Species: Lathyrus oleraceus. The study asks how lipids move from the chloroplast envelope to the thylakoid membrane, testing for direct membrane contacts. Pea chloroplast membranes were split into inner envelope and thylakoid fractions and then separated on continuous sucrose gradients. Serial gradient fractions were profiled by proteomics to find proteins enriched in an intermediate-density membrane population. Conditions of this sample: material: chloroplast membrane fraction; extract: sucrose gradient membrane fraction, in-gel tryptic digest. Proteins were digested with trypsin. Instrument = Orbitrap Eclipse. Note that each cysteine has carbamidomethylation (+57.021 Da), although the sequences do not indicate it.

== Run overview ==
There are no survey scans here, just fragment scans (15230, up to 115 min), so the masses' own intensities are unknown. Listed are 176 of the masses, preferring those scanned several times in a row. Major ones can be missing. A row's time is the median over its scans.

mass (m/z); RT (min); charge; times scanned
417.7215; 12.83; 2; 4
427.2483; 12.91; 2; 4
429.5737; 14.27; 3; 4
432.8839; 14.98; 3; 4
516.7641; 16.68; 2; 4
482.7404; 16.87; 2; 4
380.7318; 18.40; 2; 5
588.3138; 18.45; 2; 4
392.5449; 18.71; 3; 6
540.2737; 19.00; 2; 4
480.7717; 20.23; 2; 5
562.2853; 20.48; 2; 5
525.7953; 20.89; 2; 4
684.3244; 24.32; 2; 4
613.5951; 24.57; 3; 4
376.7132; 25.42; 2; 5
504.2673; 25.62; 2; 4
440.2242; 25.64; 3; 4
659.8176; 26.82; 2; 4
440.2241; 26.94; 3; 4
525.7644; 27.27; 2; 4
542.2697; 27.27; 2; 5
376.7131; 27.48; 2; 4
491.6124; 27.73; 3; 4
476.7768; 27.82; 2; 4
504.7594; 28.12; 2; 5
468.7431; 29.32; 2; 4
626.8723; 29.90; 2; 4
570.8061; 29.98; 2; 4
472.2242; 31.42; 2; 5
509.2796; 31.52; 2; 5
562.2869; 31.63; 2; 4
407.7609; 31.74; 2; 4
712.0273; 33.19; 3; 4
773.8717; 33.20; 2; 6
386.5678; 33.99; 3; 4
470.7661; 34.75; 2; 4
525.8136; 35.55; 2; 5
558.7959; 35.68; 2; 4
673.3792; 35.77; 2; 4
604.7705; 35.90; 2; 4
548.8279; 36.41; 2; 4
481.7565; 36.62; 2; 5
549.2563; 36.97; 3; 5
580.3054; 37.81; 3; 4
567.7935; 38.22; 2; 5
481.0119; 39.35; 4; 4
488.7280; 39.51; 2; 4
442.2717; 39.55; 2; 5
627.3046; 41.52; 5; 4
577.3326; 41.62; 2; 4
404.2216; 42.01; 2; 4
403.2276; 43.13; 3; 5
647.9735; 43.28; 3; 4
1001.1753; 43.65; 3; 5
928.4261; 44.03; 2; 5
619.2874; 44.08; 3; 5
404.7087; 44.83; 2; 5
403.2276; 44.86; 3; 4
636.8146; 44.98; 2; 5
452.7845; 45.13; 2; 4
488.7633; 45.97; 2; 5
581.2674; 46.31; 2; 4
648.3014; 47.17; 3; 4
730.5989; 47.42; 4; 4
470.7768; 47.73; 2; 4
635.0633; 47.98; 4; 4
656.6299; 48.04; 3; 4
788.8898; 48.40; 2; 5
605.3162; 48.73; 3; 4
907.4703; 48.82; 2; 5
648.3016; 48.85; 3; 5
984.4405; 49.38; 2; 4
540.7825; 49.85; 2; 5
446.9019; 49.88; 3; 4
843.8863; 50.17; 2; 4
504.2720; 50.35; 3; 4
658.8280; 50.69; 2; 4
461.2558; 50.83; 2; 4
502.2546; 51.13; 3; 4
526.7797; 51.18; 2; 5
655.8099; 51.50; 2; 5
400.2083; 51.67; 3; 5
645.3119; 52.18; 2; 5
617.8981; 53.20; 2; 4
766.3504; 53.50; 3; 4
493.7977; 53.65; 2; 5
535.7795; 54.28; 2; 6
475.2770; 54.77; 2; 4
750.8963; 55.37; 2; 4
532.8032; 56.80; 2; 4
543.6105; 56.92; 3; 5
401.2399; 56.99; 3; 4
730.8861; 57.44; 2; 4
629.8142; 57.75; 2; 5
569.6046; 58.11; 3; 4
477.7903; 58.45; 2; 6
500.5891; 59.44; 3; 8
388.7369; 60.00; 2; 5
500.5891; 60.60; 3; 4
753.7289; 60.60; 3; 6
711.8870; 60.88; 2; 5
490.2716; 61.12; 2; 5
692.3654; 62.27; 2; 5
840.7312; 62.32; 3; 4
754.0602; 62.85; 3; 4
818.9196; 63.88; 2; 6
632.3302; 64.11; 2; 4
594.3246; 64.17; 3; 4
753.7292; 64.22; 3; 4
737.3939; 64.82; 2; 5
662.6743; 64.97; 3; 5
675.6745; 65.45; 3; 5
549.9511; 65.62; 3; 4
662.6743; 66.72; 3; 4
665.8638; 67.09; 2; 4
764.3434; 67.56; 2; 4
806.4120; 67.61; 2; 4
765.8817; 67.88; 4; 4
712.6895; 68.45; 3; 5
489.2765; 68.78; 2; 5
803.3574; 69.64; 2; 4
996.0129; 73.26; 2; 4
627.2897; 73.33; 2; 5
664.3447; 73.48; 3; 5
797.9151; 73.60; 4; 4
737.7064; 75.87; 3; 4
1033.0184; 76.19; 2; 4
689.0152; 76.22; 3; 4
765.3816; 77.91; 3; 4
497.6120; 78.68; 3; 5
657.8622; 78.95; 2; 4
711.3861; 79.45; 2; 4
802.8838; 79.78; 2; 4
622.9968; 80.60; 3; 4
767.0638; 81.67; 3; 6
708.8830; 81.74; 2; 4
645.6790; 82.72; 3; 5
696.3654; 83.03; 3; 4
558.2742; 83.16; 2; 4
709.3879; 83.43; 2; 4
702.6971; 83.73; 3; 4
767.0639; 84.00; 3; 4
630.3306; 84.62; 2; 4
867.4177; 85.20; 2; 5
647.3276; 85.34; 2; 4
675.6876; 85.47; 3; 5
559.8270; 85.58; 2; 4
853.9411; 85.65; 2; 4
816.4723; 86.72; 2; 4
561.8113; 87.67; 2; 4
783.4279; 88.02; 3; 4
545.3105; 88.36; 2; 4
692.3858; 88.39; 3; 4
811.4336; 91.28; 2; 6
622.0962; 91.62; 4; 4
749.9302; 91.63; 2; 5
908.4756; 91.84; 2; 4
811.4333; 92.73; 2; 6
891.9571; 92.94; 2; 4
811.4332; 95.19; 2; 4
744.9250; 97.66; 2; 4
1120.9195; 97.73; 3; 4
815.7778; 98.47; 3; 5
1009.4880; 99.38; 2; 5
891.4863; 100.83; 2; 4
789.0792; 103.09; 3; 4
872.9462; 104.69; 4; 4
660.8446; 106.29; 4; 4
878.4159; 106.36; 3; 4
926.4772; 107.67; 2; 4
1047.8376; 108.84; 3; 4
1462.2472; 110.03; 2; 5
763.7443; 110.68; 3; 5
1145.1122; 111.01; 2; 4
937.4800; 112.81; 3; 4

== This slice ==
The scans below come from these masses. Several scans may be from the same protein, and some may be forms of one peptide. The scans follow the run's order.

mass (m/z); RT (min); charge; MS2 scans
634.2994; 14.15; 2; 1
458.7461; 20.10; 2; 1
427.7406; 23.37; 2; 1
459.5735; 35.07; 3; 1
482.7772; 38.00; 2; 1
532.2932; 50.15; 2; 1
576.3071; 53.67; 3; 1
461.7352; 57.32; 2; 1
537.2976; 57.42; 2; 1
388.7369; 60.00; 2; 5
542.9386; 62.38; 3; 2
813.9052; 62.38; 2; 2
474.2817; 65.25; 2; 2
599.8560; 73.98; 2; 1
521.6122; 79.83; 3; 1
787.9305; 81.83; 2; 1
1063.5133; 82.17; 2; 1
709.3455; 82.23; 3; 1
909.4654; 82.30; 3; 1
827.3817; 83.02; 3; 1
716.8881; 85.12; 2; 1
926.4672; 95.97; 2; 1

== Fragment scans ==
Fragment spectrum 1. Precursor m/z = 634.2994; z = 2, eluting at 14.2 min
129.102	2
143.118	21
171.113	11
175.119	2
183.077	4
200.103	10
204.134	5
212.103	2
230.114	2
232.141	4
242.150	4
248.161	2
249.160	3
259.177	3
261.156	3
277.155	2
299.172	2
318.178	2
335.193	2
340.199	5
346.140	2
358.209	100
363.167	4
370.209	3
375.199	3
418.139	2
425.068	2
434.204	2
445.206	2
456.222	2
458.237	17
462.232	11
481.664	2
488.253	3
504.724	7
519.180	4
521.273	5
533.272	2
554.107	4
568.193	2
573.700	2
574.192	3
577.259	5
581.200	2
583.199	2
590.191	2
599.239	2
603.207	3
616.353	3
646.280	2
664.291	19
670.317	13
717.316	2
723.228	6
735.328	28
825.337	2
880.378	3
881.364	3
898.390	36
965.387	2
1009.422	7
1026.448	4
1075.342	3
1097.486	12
Candidate: AVAQYASDSGNGK - 0.99
From: DUF7880 domain-containing protein (KIW84_051205, A0A9D4WKL1)
Fragment ions:
  129.102 y1-H2O
  143.118 a2
  171.113 b2
  200.103 internal AQ
  204.134 y2
  242.150 b3
  299.172 internal VAQ
  318.178 y3
  363.167 internal AQY
  370.209 b4
  375.199 y4
  434.204 internal AQYA
  445.206 y5-NH3
  462.232 y5
  504.724 y10-H2O(2+)
  533.272 b5
  577.259 y6
  646.280 y7-H2O
  664.291 y7
  717.316 y8-H2O
  735.328 y8
  880.378 y9-H2O
  881.364 y9-NH3
  898.390 y9
  1009.422 y10-NH3
  1026.448 y10
  1097.486 y11

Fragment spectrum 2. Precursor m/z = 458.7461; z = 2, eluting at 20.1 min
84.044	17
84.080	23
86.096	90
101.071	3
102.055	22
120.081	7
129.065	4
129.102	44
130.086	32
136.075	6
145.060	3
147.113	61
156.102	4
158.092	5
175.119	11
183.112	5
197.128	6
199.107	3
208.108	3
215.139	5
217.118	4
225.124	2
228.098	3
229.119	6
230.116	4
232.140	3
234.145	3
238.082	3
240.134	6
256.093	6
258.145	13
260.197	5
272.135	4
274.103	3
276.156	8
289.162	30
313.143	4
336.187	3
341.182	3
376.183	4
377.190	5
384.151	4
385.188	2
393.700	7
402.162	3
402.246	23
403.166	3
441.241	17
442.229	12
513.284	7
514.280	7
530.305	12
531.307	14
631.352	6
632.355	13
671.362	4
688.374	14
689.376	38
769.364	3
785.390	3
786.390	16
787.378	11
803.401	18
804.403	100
Candidate: REVQQEK - 0.50
From: Kinesin motor domain-containing protein (KIW84_073140, A0A9D4VMU6), if the peptide is right
Fragment ions:
  84.044 Imm-E-H2O
  84.080 Imm-K-NH3
  101.071 Imm-Q
  102.055 Imm-E
  129.102 y1-H2O
  130.086 y1-NH3
  147.113 y1
  258.145 y2-H2O
  276.156 y2
  513.284 b4
  631.352 y5

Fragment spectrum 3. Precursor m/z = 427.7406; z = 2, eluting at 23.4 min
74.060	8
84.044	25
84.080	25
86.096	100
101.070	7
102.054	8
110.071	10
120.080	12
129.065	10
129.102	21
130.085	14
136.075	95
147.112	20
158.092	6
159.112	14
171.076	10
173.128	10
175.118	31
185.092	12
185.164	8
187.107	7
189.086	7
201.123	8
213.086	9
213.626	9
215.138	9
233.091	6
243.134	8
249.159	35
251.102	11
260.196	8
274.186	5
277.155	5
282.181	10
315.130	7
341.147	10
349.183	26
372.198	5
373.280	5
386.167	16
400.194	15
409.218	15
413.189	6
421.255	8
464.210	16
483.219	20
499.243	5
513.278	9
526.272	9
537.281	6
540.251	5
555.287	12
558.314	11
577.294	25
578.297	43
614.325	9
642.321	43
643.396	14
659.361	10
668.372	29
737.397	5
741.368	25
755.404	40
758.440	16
Candidate: VSLEPGPR - 0.99
From: POTRA domain-containing protein (KIW84_053795, A0A9D4WTN7)
Fragment ions:
  84.044 Imm-E-H2O
  86.096 Imm-L/I
  102.054 Imm-E
  158.092 y1-NH3
  159.112 a2
  175.118 y1
  187.107 b2
  213.626 y4(2+)
  282.181 b3-H2O
  409.218 y4-NH3
  537.281 y5-H2O
  555.287 y5
  668.372 y6
  737.397 y7-H2O
  755.404 y7

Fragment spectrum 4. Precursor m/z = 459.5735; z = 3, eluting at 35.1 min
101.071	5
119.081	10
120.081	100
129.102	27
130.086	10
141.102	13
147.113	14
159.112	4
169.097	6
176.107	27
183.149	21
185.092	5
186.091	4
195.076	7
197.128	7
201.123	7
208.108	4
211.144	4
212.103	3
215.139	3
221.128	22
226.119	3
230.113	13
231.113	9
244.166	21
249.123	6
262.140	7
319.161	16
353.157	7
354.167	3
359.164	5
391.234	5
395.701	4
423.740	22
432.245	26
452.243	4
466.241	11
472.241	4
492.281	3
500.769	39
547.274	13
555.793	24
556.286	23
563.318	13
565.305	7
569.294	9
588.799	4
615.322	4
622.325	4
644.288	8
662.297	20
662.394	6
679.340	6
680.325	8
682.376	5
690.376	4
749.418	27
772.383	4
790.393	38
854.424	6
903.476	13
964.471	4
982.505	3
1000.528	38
Candidate: FTQPIKDDIGDK - 0.99
From: Uncharacterized protein (KIW84_065278, A0A9D5A9F7)
Fragment ions:
  101.071 Imm-Q
  120.081 Imm-F
  129.102 y1-H2O
  130.086 y1-NH3
  147.113 y1
  183.149 internal PI-CO
  211.144 internal PI
  212.103 internal TQ-H2O
  221.128 a2
  226.119 internal QP
  230.113 internal TQ
  231.113 b2-H2O
  249.123 b2
  262.140 y2
  319.161 y3
  395.701 y7(2+)
  432.245 y4
  452.243 y8(2+)
  472.241 internal IKDD
  500.769 y9(2+)
  547.274 y5
  555.793 y10-H2O(2+)
  556.286 y10-NH3(2+)
  569.294 internal PIKDD
  615.322 y11(2+)
  644.288 y6-H2O
  662.297 y6
  682.376 internal PIKDDI
  772.383 y7-H2O
  790.393 y7
  903.476 y8
  1000.528 y9
Apparently also in the isolation window: APSVATFPK (2+, m/z 459.26): b2 169.097, y2 244.166, y3 391.234, y4 492.281, y5 563.318, y7 749.418

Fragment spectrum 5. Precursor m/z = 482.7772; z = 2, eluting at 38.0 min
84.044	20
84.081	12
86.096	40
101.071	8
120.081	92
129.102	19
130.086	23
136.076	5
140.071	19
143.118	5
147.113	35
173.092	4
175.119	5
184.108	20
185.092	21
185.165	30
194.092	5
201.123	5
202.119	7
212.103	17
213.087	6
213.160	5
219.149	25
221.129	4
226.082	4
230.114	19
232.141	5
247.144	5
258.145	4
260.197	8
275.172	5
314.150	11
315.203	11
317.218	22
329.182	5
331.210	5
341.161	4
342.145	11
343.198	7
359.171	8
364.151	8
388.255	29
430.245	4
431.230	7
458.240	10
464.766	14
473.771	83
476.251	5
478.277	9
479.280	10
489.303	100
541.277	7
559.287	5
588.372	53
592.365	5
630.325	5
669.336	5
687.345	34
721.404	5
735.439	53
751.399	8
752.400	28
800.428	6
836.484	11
Candidate: QTFVTAGIK - 0.99
From: Plastidal glycolate/glycerate translocator 1 (KIW84_043311, A0A9D4XEV5)
Fragment ions:
  84.044 Imm-Q-NH3
  84.081 Imm-K-NH3
  86.096 Imm-L/I
  101.071 a1
  120.081 Imm-F
  129.102 y1-H2O
  130.086 y1-NH3
  147.113 y1
  173.092 internal TA
  201.123 internal VT
  202.119 a2
  212.103 b2-H2O
  213.087 b2-NH3
  219.149 internal FV-CO
  230.114 b2
  247.144 internal FV
  260.197 y2
  317.218 y3
  329.182 internal VTAG
  343.198 internal TAGI
  359.171 b3-H2O
  388.255 y4
  458.240 b4-H2O
  473.771 precursor-H2O(2+)
  476.251 b4
  489.303 y5
  559.287 b5-H2O
  588.372 y6
  630.325 b6-H2O
  687.345 b7-H2O
  735.439 y7
  800.428 b8-H2O
  836.484 y8

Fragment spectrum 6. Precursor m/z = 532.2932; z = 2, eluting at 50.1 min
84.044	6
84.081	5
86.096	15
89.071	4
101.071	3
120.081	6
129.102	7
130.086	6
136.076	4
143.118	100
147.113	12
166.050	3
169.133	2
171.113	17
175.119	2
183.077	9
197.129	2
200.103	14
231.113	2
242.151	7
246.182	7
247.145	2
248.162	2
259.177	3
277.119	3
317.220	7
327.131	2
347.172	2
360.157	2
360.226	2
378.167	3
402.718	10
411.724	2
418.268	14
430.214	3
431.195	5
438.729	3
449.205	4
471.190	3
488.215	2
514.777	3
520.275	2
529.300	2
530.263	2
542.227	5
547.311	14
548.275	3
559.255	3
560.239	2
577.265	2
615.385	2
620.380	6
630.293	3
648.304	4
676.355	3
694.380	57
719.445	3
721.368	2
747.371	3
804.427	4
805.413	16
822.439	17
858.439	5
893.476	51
Candidate: GIAQFETAVK - 0.99
From: Tetratricopeptide repeat domain-containing protein pyg7 (KIW84_065046, A0A9D5A6Y0)
Fragment ions:
  84.044 Imm-E-H2O
  84.081 Imm-K-NH3
  86.096 Imm-L/I
  101.071 Imm-Q
  120.081 Imm-F
  129.102 y1-H2O
  130.086 y1-NH3
  143.118 a2
  147.113 y1
  171.113 b2
  200.103 internal AQ
  242.151 b3
  246.182 y2
  277.119 internal FE
  317.220 y3
  347.172 internal AQF
  360.157 internal FET-H2O
  378.167 internal FET
  402.718 y7-H2O(2+)
  411.724 y7(2+)
  418.268 y4
  438.729 y8-NH3(2+)
  449.205 internal FETA
  529.300 y5-H2O
  547.311 y5
  694.380 y6
  747.371 b7
  804.427 y7-H2O
  805.413 y7-NH3
  822.439 y7
  893.476 y8

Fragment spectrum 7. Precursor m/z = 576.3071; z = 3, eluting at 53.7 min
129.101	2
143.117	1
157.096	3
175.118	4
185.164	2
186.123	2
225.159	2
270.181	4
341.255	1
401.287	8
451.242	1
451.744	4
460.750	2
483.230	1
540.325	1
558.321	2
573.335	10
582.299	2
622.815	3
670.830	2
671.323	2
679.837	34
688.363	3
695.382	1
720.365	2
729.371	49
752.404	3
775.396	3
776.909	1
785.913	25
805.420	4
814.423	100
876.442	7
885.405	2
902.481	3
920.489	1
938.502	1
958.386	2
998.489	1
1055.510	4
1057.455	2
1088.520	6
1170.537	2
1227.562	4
Candidate: VGLVNRPDTSDGDLIR - 0.99
From: ATP-dependent zinc metalloprotease FTSH 12 (KIW84_044279, A0A9D4XHG0)
Fragment ions:
  129.101 a2
  157.096 b2
  175.118 y1
  270.181 b3
  401.287 y3
  483.230 internal NRPD
  573.335 y5
  622.815 y11(2+)
  670.830 y12-H2O(2+)
  679.837 y12(2+)
  688.363 y6
  720.365 b14(2+)
  729.371 y13(2+)
  775.396 y7
  776.909 b15(2+)
  785.913 y14(2+)
  805.420 y15-H2O(2+)
  814.423 y15(2+)
  876.442 y8
  1088.520 y10

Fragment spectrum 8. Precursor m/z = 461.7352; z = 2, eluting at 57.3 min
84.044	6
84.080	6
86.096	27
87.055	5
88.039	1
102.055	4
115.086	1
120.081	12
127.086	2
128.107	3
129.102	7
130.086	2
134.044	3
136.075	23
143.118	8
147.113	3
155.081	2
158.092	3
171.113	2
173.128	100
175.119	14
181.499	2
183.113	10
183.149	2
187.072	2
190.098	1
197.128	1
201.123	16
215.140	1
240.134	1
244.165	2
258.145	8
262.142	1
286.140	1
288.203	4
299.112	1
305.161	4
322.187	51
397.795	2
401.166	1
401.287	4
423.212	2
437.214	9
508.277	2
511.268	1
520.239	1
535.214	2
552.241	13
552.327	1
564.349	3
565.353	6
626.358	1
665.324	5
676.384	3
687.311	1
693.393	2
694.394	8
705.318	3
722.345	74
Candidate: SLGIDDFR - 0.99
From: dihydropyrimidinase (KIW84_020585, A0A9D4Y6S0)
Fragment ions:
  86.096 Imm-L/I
  88.039 Imm-D
  120.081 Imm-F
  143.118 internal LG-CO
  158.092 y1-NH3
  171.113 internal LG
  173.128 a2
  175.119 y1
  183.113 b2-H2O
  201.123 b2
  240.134 b3-H2O
  258.145 b3
  286.140 internal GID
  305.161 y2-NH3
  322.187 y2
  401.166 internal GIDD
  437.214 y3
  535.214 y4-NH3
  552.241 y4
  665.324 y5
  705.318 y6-NH3
  722.345 y6

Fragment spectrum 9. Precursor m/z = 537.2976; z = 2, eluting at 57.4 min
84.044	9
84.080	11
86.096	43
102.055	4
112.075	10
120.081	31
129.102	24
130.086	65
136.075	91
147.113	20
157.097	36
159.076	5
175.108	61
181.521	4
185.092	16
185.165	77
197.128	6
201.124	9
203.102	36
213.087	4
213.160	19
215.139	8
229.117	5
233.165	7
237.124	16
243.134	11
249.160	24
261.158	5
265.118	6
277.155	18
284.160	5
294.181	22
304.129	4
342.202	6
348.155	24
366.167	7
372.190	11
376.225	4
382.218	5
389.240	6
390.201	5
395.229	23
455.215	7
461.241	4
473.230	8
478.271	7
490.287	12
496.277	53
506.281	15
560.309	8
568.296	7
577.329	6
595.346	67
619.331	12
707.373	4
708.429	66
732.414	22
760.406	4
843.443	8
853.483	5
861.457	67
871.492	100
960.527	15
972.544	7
Candidate: TTYLVTTFK - 0.99
From: Protein vte6 (KIW84_056537, A0A9D4WYK1)
Fragment ions:
  84.080 Imm-K-NH3
  86.096 Imm-L/I
  120.081 Imm-F
  129.102 y1-H2O
  130.086 y1-NH3
  136.075 Imm-Y
  147.113 y1
  175.108 a2
  185.092 b2-H2O
  201.124 internal VT
  203.102 b2
  237.124 internal TY-CO
  265.118 internal TY
  277.155 y2-NH3
  294.181 y2
  348.155 b3-H2O
  366.167 b3
  376.225 internal YLV
  395.229 y3
  461.241 b4-H2O
  478.271 y4-H2O
  496.277 y4
  560.309 b5-H2O
  577.329 y5-H2O
  595.346 y5
  708.429 y6
  853.483 y7-H2O
  871.492 y7
  972.544 y8
Apparently also in the isolation window: LVELETLEK (2+, m/z 537.31): b2 213.160, b3 342.202, y3 389.240, y4 490.287, y5 619.331, y6 732.414, y7 861.457, y8 960.527

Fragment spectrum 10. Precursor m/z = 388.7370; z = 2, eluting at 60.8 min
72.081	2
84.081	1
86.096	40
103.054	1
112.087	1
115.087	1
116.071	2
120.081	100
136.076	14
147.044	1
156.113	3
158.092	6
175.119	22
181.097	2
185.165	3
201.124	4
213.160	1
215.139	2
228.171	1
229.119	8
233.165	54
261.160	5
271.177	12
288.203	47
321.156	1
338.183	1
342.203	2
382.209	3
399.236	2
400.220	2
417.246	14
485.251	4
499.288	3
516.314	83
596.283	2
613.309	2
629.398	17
Candidate: VFLGNVK - 0.35
From: phosphoenolpyruvate carboxylase (KIW84_022601, A0A9D4YER7), if the peptide is right
Fragment ions:
  72.081 Imm-V
  84.081 Imm-K-NH3
  86.096 Imm-L/I
  120.081 Imm-F
  228.171 y2-H2O
  399.236 b4-H2O
  400.220 y4-NH3
  417.246 b4

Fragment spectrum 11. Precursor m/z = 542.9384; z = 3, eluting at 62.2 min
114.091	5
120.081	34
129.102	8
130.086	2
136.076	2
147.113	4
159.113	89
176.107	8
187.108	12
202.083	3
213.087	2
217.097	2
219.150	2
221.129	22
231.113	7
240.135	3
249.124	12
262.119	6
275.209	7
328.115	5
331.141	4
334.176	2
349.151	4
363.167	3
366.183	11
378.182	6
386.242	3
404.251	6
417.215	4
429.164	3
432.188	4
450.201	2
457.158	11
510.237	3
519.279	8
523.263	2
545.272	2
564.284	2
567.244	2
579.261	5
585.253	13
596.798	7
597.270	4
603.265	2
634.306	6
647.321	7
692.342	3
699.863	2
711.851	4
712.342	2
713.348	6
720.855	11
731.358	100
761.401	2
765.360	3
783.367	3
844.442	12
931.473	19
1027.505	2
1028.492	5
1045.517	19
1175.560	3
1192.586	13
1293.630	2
Candidate: SVFTFNSLPDDEKK - 0.99
From: Uncharacterized protein (KIW84_065278, A0A9D5A9F7)
Fragment ions:
  120.081 Imm-F
  129.102 y1-H2O
  130.086 y1-NH3
  147.113 y1
  159.113 a2
  187.108 b2
  202.083 internal NS
  213.087 internal PD
  221.129 internal FT-CO
  231.113 internal FT-H2O
  249.124 internal FT
  262.119 internal FN
  275.209 y2
  328.115 internal PDD
  331.141 internal FNS-H2O
  334.176 b3
  349.151 internal FNS
  363.167 internal TFN
  366.183 y6(2+)
  386.242 y3-H2O
  404.251 y3
  417.215 b4-H2O
  450.201 internal TFNS
  457.158 internal PDDE
  510.237 internal FTFN
  519.279 y4
  523.263 y9(2+)
  564.284 b5-H2O
  585.253 internal PDDEK
  596.798 y10(2+)
  634.306 y5
  647.321 y11(2+)
  711.851 y12-H2O(2+)
  712.342 y12-NH3(2+)
  713.348 y6-H2O
  720.855 y12(2+)
  731.358 y6
  765.360 b7-H2O
  783.367 b7
  844.442 y7
  931.473 y8
  1027.505 y9-H2O
  1028.492 y9-NH3
  1045.517 y9
  1175.560 y10-NH3
  1192.586 y10
  1293.630 y11

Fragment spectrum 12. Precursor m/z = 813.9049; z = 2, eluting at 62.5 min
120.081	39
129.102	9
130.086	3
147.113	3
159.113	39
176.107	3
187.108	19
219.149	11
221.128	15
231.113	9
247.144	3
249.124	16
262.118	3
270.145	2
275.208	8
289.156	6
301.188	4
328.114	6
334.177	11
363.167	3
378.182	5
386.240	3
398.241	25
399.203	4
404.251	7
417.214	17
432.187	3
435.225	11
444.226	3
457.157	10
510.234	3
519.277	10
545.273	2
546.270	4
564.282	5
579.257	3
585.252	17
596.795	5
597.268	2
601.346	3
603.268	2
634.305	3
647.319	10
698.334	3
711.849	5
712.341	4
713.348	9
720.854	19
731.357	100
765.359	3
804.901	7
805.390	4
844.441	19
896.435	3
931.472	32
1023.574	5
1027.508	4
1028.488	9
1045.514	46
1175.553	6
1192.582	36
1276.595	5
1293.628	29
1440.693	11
Same neutral mass as scan 11, at another charge and at about the same time. The peaks in common include scan 11's y7, y8, y9, y10, y10(2+), y11, y11(2+) and y12(2+).
Candidate: SVFTFNSLPDDEKK - 0.99
From: Uncharacterized protein (KIW84_065278, A0A9D5A9F7)
Fragment ions:
  120.081 Imm-F
  129.102 y1-H2O
  130.086 y1-NH3
  147.113 y1
  159.113 a2
  187.108 b2
  219.149 internal VF-CO
  221.128 internal FT-CO
  231.113 internal FT-H2O
  247.144 internal VF
  249.124 internal FT
  262.118 internal FN
  275.208 y2
  328.114 internal PDD
  334.177 b3
  363.167 internal TFN
  386.240 y3-H2O
  404.251 y3
  417.214 b4-H2O
  435.225 b4
  457.157 internal PDDE
  510.234 internal FTFN
  519.277 y4
  564.282 b5-H2O
  585.252 internal PDDEK
  596.795 y10(2+)
  634.305 y5
  647.319 y11(2+)
  711.849 y12-H2O(2+)
  712.341 y12-NH3(2+)
  713.348 y6-H2O
  720.854 y12(2+)
  731.357 y6
  765.359 b7-H2O
  804.901 precursor-H2O(2+)
  805.390 precursor-NH3(2+)
  844.441 y7
  931.472 y8
  1027.508 y9-H2O
  1028.488 y9-NH3
  1045.514 y9
  1175.553 y10-NH3
  1192.582 y10
  1276.595 y11-NH3
  1293.628 y11
  1440.693 y12

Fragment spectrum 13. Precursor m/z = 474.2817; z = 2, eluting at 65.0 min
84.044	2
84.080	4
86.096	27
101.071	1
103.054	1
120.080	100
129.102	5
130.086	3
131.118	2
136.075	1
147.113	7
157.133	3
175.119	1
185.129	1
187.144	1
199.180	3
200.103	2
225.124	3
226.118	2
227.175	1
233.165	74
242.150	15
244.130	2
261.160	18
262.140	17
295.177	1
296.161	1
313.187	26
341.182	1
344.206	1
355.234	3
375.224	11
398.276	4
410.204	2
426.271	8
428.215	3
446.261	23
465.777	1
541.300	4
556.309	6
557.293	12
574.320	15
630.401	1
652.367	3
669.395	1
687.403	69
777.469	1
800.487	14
Candidate: FLLQAIDK - 0.99
From: Tetratricopeptide repeat domain-containing protein pyg7 (KIW84_065046, A0A9D5A6Y0)
Fragment ions:
  84.044 Imm-Q-NH3
  84.080 Imm-K-NH3
  86.096 Imm-L/I
  101.071 Imm-Q
  120.080 Imm-F
  129.102 y1-H2O
  130.086 y1-NH3
  147.113 y1
  157.133 internal AI-CO
  185.129 internal AI
  199.180 internal LL-CO
  200.103 internal QA
  227.175 internal LL
  233.165 a2
  242.150 internal LQ
  244.130 y2-H2O
  261.160 b2
  262.140 y2
  313.187 internal LQA
  344.206 y6(2+)
  355.234 internal LLQ
  375.224 y3
  426.271 internal LLQA
  428.215 internal QAID
  446.261 y4
  556.309 b5-NH3
  557.293 y5-NH3
  574.320 y5
  669.395 b6-NH3
  687.403 y6
  800.487 y7

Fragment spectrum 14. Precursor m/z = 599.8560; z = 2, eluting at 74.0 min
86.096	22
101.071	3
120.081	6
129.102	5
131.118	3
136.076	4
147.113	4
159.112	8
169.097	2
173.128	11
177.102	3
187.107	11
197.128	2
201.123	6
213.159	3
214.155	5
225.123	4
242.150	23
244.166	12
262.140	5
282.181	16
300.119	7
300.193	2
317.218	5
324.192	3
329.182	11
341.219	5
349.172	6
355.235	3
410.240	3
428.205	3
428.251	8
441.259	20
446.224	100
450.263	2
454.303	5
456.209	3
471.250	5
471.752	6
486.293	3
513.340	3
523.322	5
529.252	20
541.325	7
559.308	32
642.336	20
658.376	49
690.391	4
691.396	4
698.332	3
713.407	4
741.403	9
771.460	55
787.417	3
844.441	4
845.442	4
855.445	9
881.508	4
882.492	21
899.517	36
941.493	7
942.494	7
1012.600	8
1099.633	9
Candidate: VSIQIVLPSDK - 0.99
From: SOUL heme-binding family protein (KIW84_010657, A0A9D5BA31)
Fragment ions:
  86.096 Imm-L/I
  101.071 Imm-Q
  129.102 y1-H2O
  147.113 y1
  159.112 a2
  169.097 b2-H2O
  173.128 internal SI-CO
  187.107 b2
  201.123 internal SI
  213.159 internal IV
  214.155 internal IQ-CO
  242.150 internal IQ
  262.140 y2
  282.181 b3-H2O
  300.119 internal PSD
  300.193 b3
  329.182 internal SIQ
  341.219 internal QIV
  349.172 y3
  355.235 internal IQI
  410.240 b4-H2O
  428.251 b4
  441.259 y8-H2O(2+)
  446.224 y4
  450.263 y8(2+)
  454.303 internal IQIV
  523.322 b5-H2O
  559.308 y5
  658.376 y6
  771.460 y7
  881.508 y8-H2O
  882.492 y8-NH3
  899.517 y8
  1012.600 y9
  1099.633 y10

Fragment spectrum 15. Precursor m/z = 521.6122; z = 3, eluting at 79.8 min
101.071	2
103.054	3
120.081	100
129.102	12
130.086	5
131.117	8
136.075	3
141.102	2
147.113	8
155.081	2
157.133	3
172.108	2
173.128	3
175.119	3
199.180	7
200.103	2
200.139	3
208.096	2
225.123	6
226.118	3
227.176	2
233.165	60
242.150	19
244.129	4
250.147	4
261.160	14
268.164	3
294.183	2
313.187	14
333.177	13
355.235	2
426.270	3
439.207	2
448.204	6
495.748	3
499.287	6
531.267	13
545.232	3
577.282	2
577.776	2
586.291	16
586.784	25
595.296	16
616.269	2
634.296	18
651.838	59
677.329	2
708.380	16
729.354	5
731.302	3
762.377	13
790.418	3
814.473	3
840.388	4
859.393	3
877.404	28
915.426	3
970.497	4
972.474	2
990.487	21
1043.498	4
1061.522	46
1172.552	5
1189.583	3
Relative to scan 13, this peptide measures about 615.27 Da heavier. The peaks in common include that scan's b2 and y1. Moved by the same mass, divided by the ion's charge: that scan's y2 to 877.404 (y7 here), y3 to 990.487 (y8 here), y4 to 1061.522 (y9 here), y5 to 1189.583 (y10 here), y6(2+) to 651.838 (y11(2+) here).
Candidate: FLLQAIDKWDGEK - 0.99
From: Tetratricopeptide repeat domain-containing protein pyg7 (KIW84_065046, A0A9D5A6Y0)
Fragment ions:
  101.071 Imm-Q
  120.081 Imm-F
  129.102 y1-H2O
  130.086 y1-NH3
  147.113 y1
  172.108 internal QA-CO
  199.180 internal LL-CO
  200.103 internal QA
  227.176 internal LL
  233.165 a2
  242.150 internal LQ
  244.129 internal DK
  261.160 b2
  313.187 internal LQA
  333.177 y3
  355.235 internal LLQ
  426.270 internal LLQA
  439.207 y7(2+)
  448.204 y4
  495.748 y8(2+)
  531.267 y9(2+)
  545.232 internal DKWD
  586.291 y10-H2O(2+)
  586.784 y10-NH3(2+)
  595.296 y10(2+)
  616.269 y5-H2O
  651.838 y11(2+)
  708.380 y12(2+)
  762.377 y6
  859.393 y7-H2O
  877.404 y7
  972.474 y8-H2O
  990.487 y8
  1061.522 y9
  1172.552 y10-NH3
  1189.583 y10

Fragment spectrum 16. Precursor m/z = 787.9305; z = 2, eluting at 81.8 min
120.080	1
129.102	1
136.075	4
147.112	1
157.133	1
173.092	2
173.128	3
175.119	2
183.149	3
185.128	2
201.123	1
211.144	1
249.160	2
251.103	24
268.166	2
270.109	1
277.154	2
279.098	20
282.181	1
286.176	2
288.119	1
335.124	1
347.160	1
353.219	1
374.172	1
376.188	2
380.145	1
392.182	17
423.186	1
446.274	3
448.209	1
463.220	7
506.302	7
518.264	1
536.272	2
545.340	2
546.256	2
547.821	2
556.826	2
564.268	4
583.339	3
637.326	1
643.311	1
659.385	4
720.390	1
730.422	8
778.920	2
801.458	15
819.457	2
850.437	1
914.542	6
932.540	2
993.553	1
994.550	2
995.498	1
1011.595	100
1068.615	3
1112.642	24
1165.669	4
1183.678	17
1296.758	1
Candidate: DYLATPIAANVSLAR - 0.99
From: Ferritin (KIW84_076769, A0A9D4W0Q4)
Fragment ions:
  136.075 Imm-Y
  157.133 internal LA-CO
  173.092 internal AT
  173.128 internal SL-CO
  175.119 y1
  183.149 internal PI-CO
  185.128 internal LA
  201.123 internal SL
  211.144 internal PI
  249.160 internal YL-CO
  251.103 a2
  268.166 internal LAT-H2O
  277.154 internal YL
  279.098 b2
  282.181 internal PIA
  286.176 internal LAT
  353.219 internal PIAA
  374.172 b3-H2O
  392.182 b3
  446.274 y4
  463.220 b4
  506.302 y10(2+)
  536.272 a5
  545.340 y5
  546.256 b5-H2O
  547.821 y11-H2O(2+)
  556.826 y11(2+)
  564.268 b5
  583.339 y12-H2O(2+)
  643.311 b6-H2O
  659.385 y6
  730.422 y7
  778.920 precursor-H2O(2+)
  801.458 y8
  914.542 y9
  1011.595 y10
  1112.642 y11
  1165.669 y12-H2O
  1183.678 y12
  1296.758 y13

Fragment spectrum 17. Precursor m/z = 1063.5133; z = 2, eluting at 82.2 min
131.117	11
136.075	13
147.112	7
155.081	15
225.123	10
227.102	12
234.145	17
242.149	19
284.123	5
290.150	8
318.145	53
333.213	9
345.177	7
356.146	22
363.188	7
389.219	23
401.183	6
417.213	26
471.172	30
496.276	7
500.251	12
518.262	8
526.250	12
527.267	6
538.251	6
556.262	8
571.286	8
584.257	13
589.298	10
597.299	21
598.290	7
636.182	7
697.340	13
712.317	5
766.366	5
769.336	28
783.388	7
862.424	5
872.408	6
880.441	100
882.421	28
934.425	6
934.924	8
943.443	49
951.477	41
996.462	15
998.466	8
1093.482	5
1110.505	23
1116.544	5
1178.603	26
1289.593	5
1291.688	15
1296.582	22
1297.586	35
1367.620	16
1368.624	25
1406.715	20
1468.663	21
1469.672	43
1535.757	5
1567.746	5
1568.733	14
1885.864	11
Candidate: IQPGYVTAWNNLGDAYESK - 0.99
From: Tetratricopeptide repeat domain-containing protein pyg7 (KIW84_065046, A0A9D5A6Y0)
Fragment ions:
  136.075 Imm-Y
  147.112 y1
  225.123 b2-NH3
  234.145 y2
  242.149 b2
  318.145 internal PGY
  345.177 y3-H2O
  363.188 y3
  417.213 internal PGYV
  518.262 internal PGYVT
  526.250 y4
  589.298 internal PGYVTA
  712.317 y6
  769.336 y7
  882.421 y8
  934.425 y17-NH3(2+)
  934.924 y17-NH3(2+) 13C
  996.462 y9
  998.466 y18-NH3(2+)
  1093.482 y10-NH3
  1110.505 y10
  1296.582 y11
  1297.586 y11 13C
  1367.620 y12
  1368.624 y12 13C
  1468.663 y13
  1567.746 y14

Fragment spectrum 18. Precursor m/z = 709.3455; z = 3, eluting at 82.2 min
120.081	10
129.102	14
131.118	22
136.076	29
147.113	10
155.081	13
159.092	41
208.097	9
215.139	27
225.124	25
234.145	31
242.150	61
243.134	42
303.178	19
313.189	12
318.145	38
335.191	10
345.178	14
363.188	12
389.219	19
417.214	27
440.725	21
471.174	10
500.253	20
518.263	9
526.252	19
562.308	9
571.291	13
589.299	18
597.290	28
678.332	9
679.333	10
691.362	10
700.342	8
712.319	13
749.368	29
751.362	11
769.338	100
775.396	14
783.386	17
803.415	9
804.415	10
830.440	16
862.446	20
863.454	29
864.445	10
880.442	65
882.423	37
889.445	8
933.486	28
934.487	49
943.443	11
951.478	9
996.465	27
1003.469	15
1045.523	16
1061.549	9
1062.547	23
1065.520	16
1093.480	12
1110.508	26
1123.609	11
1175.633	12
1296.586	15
The same neutral mass as scan 17, at another charge and at about the same time. The peaks in common include that scan's y3, y4, y6, y7, y8, y9, y10 and y11.
Candidate: IQPGYVTAWNNLGDAYESK - 0.99
From: Tetratricopeptide repeat domain-containing protein pyg7 (KIW84_065046, A0A9D5A6Y0)
Fragment ions:
  129.102 y1-H2O
  136.076 Imm-Y
  147.113 y1
  159.092 Imm-W
  225.124 b2-NH3
  234.145 y2
  242.150 b2
  318.145 internal PGY
  345.178 y3-H2O
  363.188 y3
  417.214 internal PGYV
  518.263 internal PGYVT
  526.252 y4
  589.299 internal PGYVTA
  597.290 y5
  712.319 y6
  769.338 y7
  830.440 b8
  882.423 y8
  996.465 y9
  1093.480 y10-NH3
  1110.508 y10
  1296.586 y11
Apparently also in the isolation window: LEIQAIADDITSK (2+, m/z 708.88): b2 243.134, y3 335.191, y6 678.332, y7 749.368, y9 933.486, y10 1061.549

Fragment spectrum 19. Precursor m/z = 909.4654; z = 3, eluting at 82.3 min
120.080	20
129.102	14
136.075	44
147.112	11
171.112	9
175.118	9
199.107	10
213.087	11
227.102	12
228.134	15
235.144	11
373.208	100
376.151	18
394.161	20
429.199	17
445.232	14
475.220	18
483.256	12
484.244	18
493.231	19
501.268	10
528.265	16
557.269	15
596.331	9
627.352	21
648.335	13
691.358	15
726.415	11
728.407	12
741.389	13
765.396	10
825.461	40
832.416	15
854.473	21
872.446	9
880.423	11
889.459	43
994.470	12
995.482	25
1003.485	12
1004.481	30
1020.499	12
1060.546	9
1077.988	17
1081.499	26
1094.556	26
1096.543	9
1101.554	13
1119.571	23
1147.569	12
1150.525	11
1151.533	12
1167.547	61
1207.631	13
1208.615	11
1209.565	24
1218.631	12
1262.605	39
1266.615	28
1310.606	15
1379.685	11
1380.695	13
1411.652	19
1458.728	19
Candidate: no confident match
A peptide near this m/z would explain some peaks: ETYVIDKNGVVQLVYNNQFQPEK (3+, m/z 909.13): y1 147.112, y3 373.208, b3 394.161, b4 493.231, y4 501.268, y5 648.335, y8 1004.481, b9 1020.499, b10 1119.571, y9 1167.547, b11 1218.631, y10 1266.615

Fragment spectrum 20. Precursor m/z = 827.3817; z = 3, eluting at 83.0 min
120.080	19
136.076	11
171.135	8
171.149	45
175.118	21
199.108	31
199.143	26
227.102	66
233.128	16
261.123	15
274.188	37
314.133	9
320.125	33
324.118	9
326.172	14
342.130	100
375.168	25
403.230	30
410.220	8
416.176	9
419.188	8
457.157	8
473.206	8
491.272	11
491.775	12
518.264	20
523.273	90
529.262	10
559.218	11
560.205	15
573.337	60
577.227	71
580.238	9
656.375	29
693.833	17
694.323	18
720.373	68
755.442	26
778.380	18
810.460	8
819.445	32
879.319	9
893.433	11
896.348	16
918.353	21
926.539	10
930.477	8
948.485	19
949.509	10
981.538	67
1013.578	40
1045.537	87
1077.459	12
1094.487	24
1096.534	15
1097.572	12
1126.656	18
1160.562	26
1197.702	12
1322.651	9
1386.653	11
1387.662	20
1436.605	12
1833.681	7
Candidate: VVFGDPYNSDPEDPEVM[Oxidation]GIEVR - 0.99
From: Mg-protoporphyrin IX chelatase (ChlI, G9FRT5)
Fragment ions:
  120.080 Imm-F
  136.076 Imm-Y
  171.149 a2
  175.118 y1
  199.108 internal PE-CO
  199.143 b2
  227.102 internal PE
  233.128 internal PY-CO
  261.123 internal PY
  274.188 y2
  320.125 internal FGD
  324.118 internal DPE-H2O
  326.172 internal PEV
  342.130 internal DPE
  375.168 internal PYN
  403.230 b4
  410.220 y7(2+)
  457.157 internal DPED
  473.206 internal PEVM[Oxidation]
  491.272 y9-CH4SO(2+)
  491.775 y9-CH4SO(2+) 13C
  518.264 b5
  523.273 y9(2+)
  573.337 y5
  577.227 internal PYNSD
  656.375 y6-CH4SO
  693.833 y12(2+)
  720.373 y6
  755.442 y7-CH4SO
  778.380 b7
  819.445 y7
  930.477 y8-H2O
  948.485 y8
  981.538 y9-CH4SO
  1045.537 y9
  1077.459 b10-NH3
  1094.487 b10
  1160.562 y10
  1386.653 y12

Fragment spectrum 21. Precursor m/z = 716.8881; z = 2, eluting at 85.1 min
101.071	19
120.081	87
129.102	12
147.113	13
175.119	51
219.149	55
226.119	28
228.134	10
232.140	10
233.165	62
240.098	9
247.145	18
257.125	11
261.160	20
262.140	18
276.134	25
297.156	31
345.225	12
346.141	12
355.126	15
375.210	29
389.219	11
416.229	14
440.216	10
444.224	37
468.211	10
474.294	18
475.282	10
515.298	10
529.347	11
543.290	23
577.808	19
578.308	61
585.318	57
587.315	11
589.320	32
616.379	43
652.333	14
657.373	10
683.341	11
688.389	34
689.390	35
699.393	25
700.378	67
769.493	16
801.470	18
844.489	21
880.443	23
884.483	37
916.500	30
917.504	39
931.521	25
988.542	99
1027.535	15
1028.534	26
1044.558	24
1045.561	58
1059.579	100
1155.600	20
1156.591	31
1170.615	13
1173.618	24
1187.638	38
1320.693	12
Candidate: IFQQDIVDVLDK - 0.99
From: ATP-dependent zinc metalloprotease FTSH 12 (KIW84_044279, A0A9D4XHG0)
Fragment ions:
  101.071 Imm-Q
  120.081 Imm-F
  129.102 y1-H2O
  147.113 y1
  233.165 a2
  261.160 b2
  262.140 y2
  389.219 b3
  474.294 y4
  577.808 y10-H2O(2+)
  589.320 y5
  688.389 y6
  801.470 y7
  916.500 y8
  1027.535 y9-NH3
  1044.558 y9
  1155.600 y10-NH3

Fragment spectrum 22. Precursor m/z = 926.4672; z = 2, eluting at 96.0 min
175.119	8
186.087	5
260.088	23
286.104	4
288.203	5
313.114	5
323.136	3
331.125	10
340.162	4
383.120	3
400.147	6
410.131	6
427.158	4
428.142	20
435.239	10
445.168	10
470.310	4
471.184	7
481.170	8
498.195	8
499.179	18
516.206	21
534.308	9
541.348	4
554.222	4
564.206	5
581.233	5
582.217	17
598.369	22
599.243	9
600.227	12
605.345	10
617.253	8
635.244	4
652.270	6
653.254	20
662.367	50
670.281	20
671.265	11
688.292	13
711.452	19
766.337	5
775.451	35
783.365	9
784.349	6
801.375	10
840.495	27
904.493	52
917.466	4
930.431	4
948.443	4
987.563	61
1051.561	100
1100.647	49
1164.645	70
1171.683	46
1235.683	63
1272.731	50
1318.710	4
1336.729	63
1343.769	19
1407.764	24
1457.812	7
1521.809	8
Candidate: SGDANATALFELGAVM[Oxidation]LR - 0.99
From: Tetratricopeptide repeat domain-containing protein pyg7 (KIW84_065046, A0A9D5A6Y0)
Fragment ions:
  175.119 y1
  186.087 internal AN
  260.088 b3
  288.203 y2
  313.114 b4-H2O
  331.125 b4
  427.158 b5-H2O
  428.142 b5-NH3
  435.239 y3
  445.168 b5
  470.310 y4-CH4SO
  498.195 b6-H2O
  499.179 b6-NH3
  516.206 b6
  534.308 y4
  541.348 y5-CH4SO
  598.369 y6-CH4SO
  599.243 b7-H2O
  600.227 b7-NH3
  605.345 y5
  617.253 b7
  662.367 y6
  670.281 b8-H2O
  671.265 b8-NH3
  688.292 b8
  711.452 y7-CH4SO
  775.451 y7
  783.365 b9-H2O
  784.349 b9-NH3
  801.375 b9
  840.495 y8-CH4SO
  904.493 y8
  917.466 precursor-H2O(2+)
  930.431 b10-H2O
  948.443 b10
  987.563 y9-CH4SO
  1051.561 y9
  1100.647 y10-CH4SO
  1164.645 y10
  1171.683 y11-CH4SO
  1235.683 y11
  1272.731 y12-CH4SO
  1318.710 y12-H2O
  1336.729 y12
  1343.769 y13-CH4SO
  1407.764 y13
  1457.812 y14-CH4SO
  1521.809 y14

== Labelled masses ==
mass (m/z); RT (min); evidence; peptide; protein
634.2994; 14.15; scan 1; AVAQYASDSGNGK; DUF7880 domain-containing protein (A0A9D4WKL1)
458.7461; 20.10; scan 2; REVQQEK (uncertain); Kinesin motor domain-containing protein (A0A9D4VMU6), if the peptide is right
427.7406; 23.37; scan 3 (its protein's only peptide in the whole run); VSLEPGPR; POTRA domain-containing protein (A0A9D4WTN7) (rests on one peptide)
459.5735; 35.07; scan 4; FTQPIKDDIGDK; Uncharacterized protein (A0A9D5A9F7)
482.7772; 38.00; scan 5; QTFVTAGIK; Plastidal glycolate/glycerate translocator 1 (A0A9D4XEV5)
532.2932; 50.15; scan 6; GIAQFETAVK; Tetratricopeptide repeat domain-containing protein pyg7 (A0A9D5A6Y0)
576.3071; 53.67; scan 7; VGLVNRPDTSDGDLIR; ATP-dependent zinc metalloprotease FTSH 12 (A0A9D4XHG0)
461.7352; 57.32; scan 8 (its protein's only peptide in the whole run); SLGIDDFR; dihydropyrimidinase (A0A9D4Y6S0) (rests on one peptide)
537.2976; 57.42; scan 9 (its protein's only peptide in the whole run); TTYLVTTFK; Protein vte6 (A0A9D4WYK1) (rests on one peptide)
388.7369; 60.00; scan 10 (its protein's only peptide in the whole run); VFLGNVK (only a guess); phosphoenolpyruvate carboxylase (A0A9D4YER7), if the peptide is right (rests on one peptide)
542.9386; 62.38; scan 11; SVFTFNSLPDDEKK; Uncharacterized protein (A0A9D5A9F7)
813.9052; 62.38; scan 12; SVFTFNSLPDDEKK; Uncharacterized protein (A0A9D5A9F7)
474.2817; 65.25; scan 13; FLLQAIDK; Tetratricopeptide repeat domain-containing protein pyg7 (A0A9D5A6Y0)
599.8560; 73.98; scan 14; VSIQIVLPSDK; SOUL heme-binding family protein (A0A9D5BA31)
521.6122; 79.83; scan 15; FLLQAIDKWDGEK; Tetratricopeptide repeat domain-containing protein pyg7 (A0A9D5A6Y0)
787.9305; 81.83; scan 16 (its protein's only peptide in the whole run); DYLATPIAANVSLAR; Ferritin (A0A9D4W0Q4) (rests on one peptide)
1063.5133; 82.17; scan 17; IQPGYVTAWNNLGDAYESK; Tetratricopeptide repeat domain-containing protein pyg7 (A0A9D5A6Y0)
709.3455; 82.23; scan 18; IQPGYVTAWNNLGDAYESK; Tetratricopeptide repeat domain-containing protein pyg7 (A0A9D5A6Y0)
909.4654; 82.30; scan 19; unknown; -
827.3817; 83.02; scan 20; VVFGDPYNSDPEDPEVM[Oxidation]GIEVR; ChlI
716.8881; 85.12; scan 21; IFQQDIVDVLDK; ATP-dependent zinc metalloprotease FTSH 12 (A0A9D4XHG0)
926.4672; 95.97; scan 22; SGDANATALFELGAVM[Oxidation]LR; Tetratricopeptide repeat domain-containing protein pyg7 (A0A9D5A6Y0)

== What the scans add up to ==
- Scans 4, 11 and 12: 2 peptides of Uncharacterized protein (KIW84_065278, A0A9D5A9F7). These scans cover residues 252-277 of its 290 residues.
- Scans 6, 13, 15, 17, 18 and 22: 5 peptides of Tetratricopeptide repeat domain-containing protein pyg7 (KIW84_065046, A0A9D5A6Y0). These scans cover residues 184-201, 211-223 and 246-274 of its 319 residues.
- Scans 7 and 21: 2 peptides of ATP-dependent zinc metalloprotease FTSH 12 (KIW84_044279, A0A9D4XHG0). These scans cover residues 707-718 and 860-875 of its 990 residues.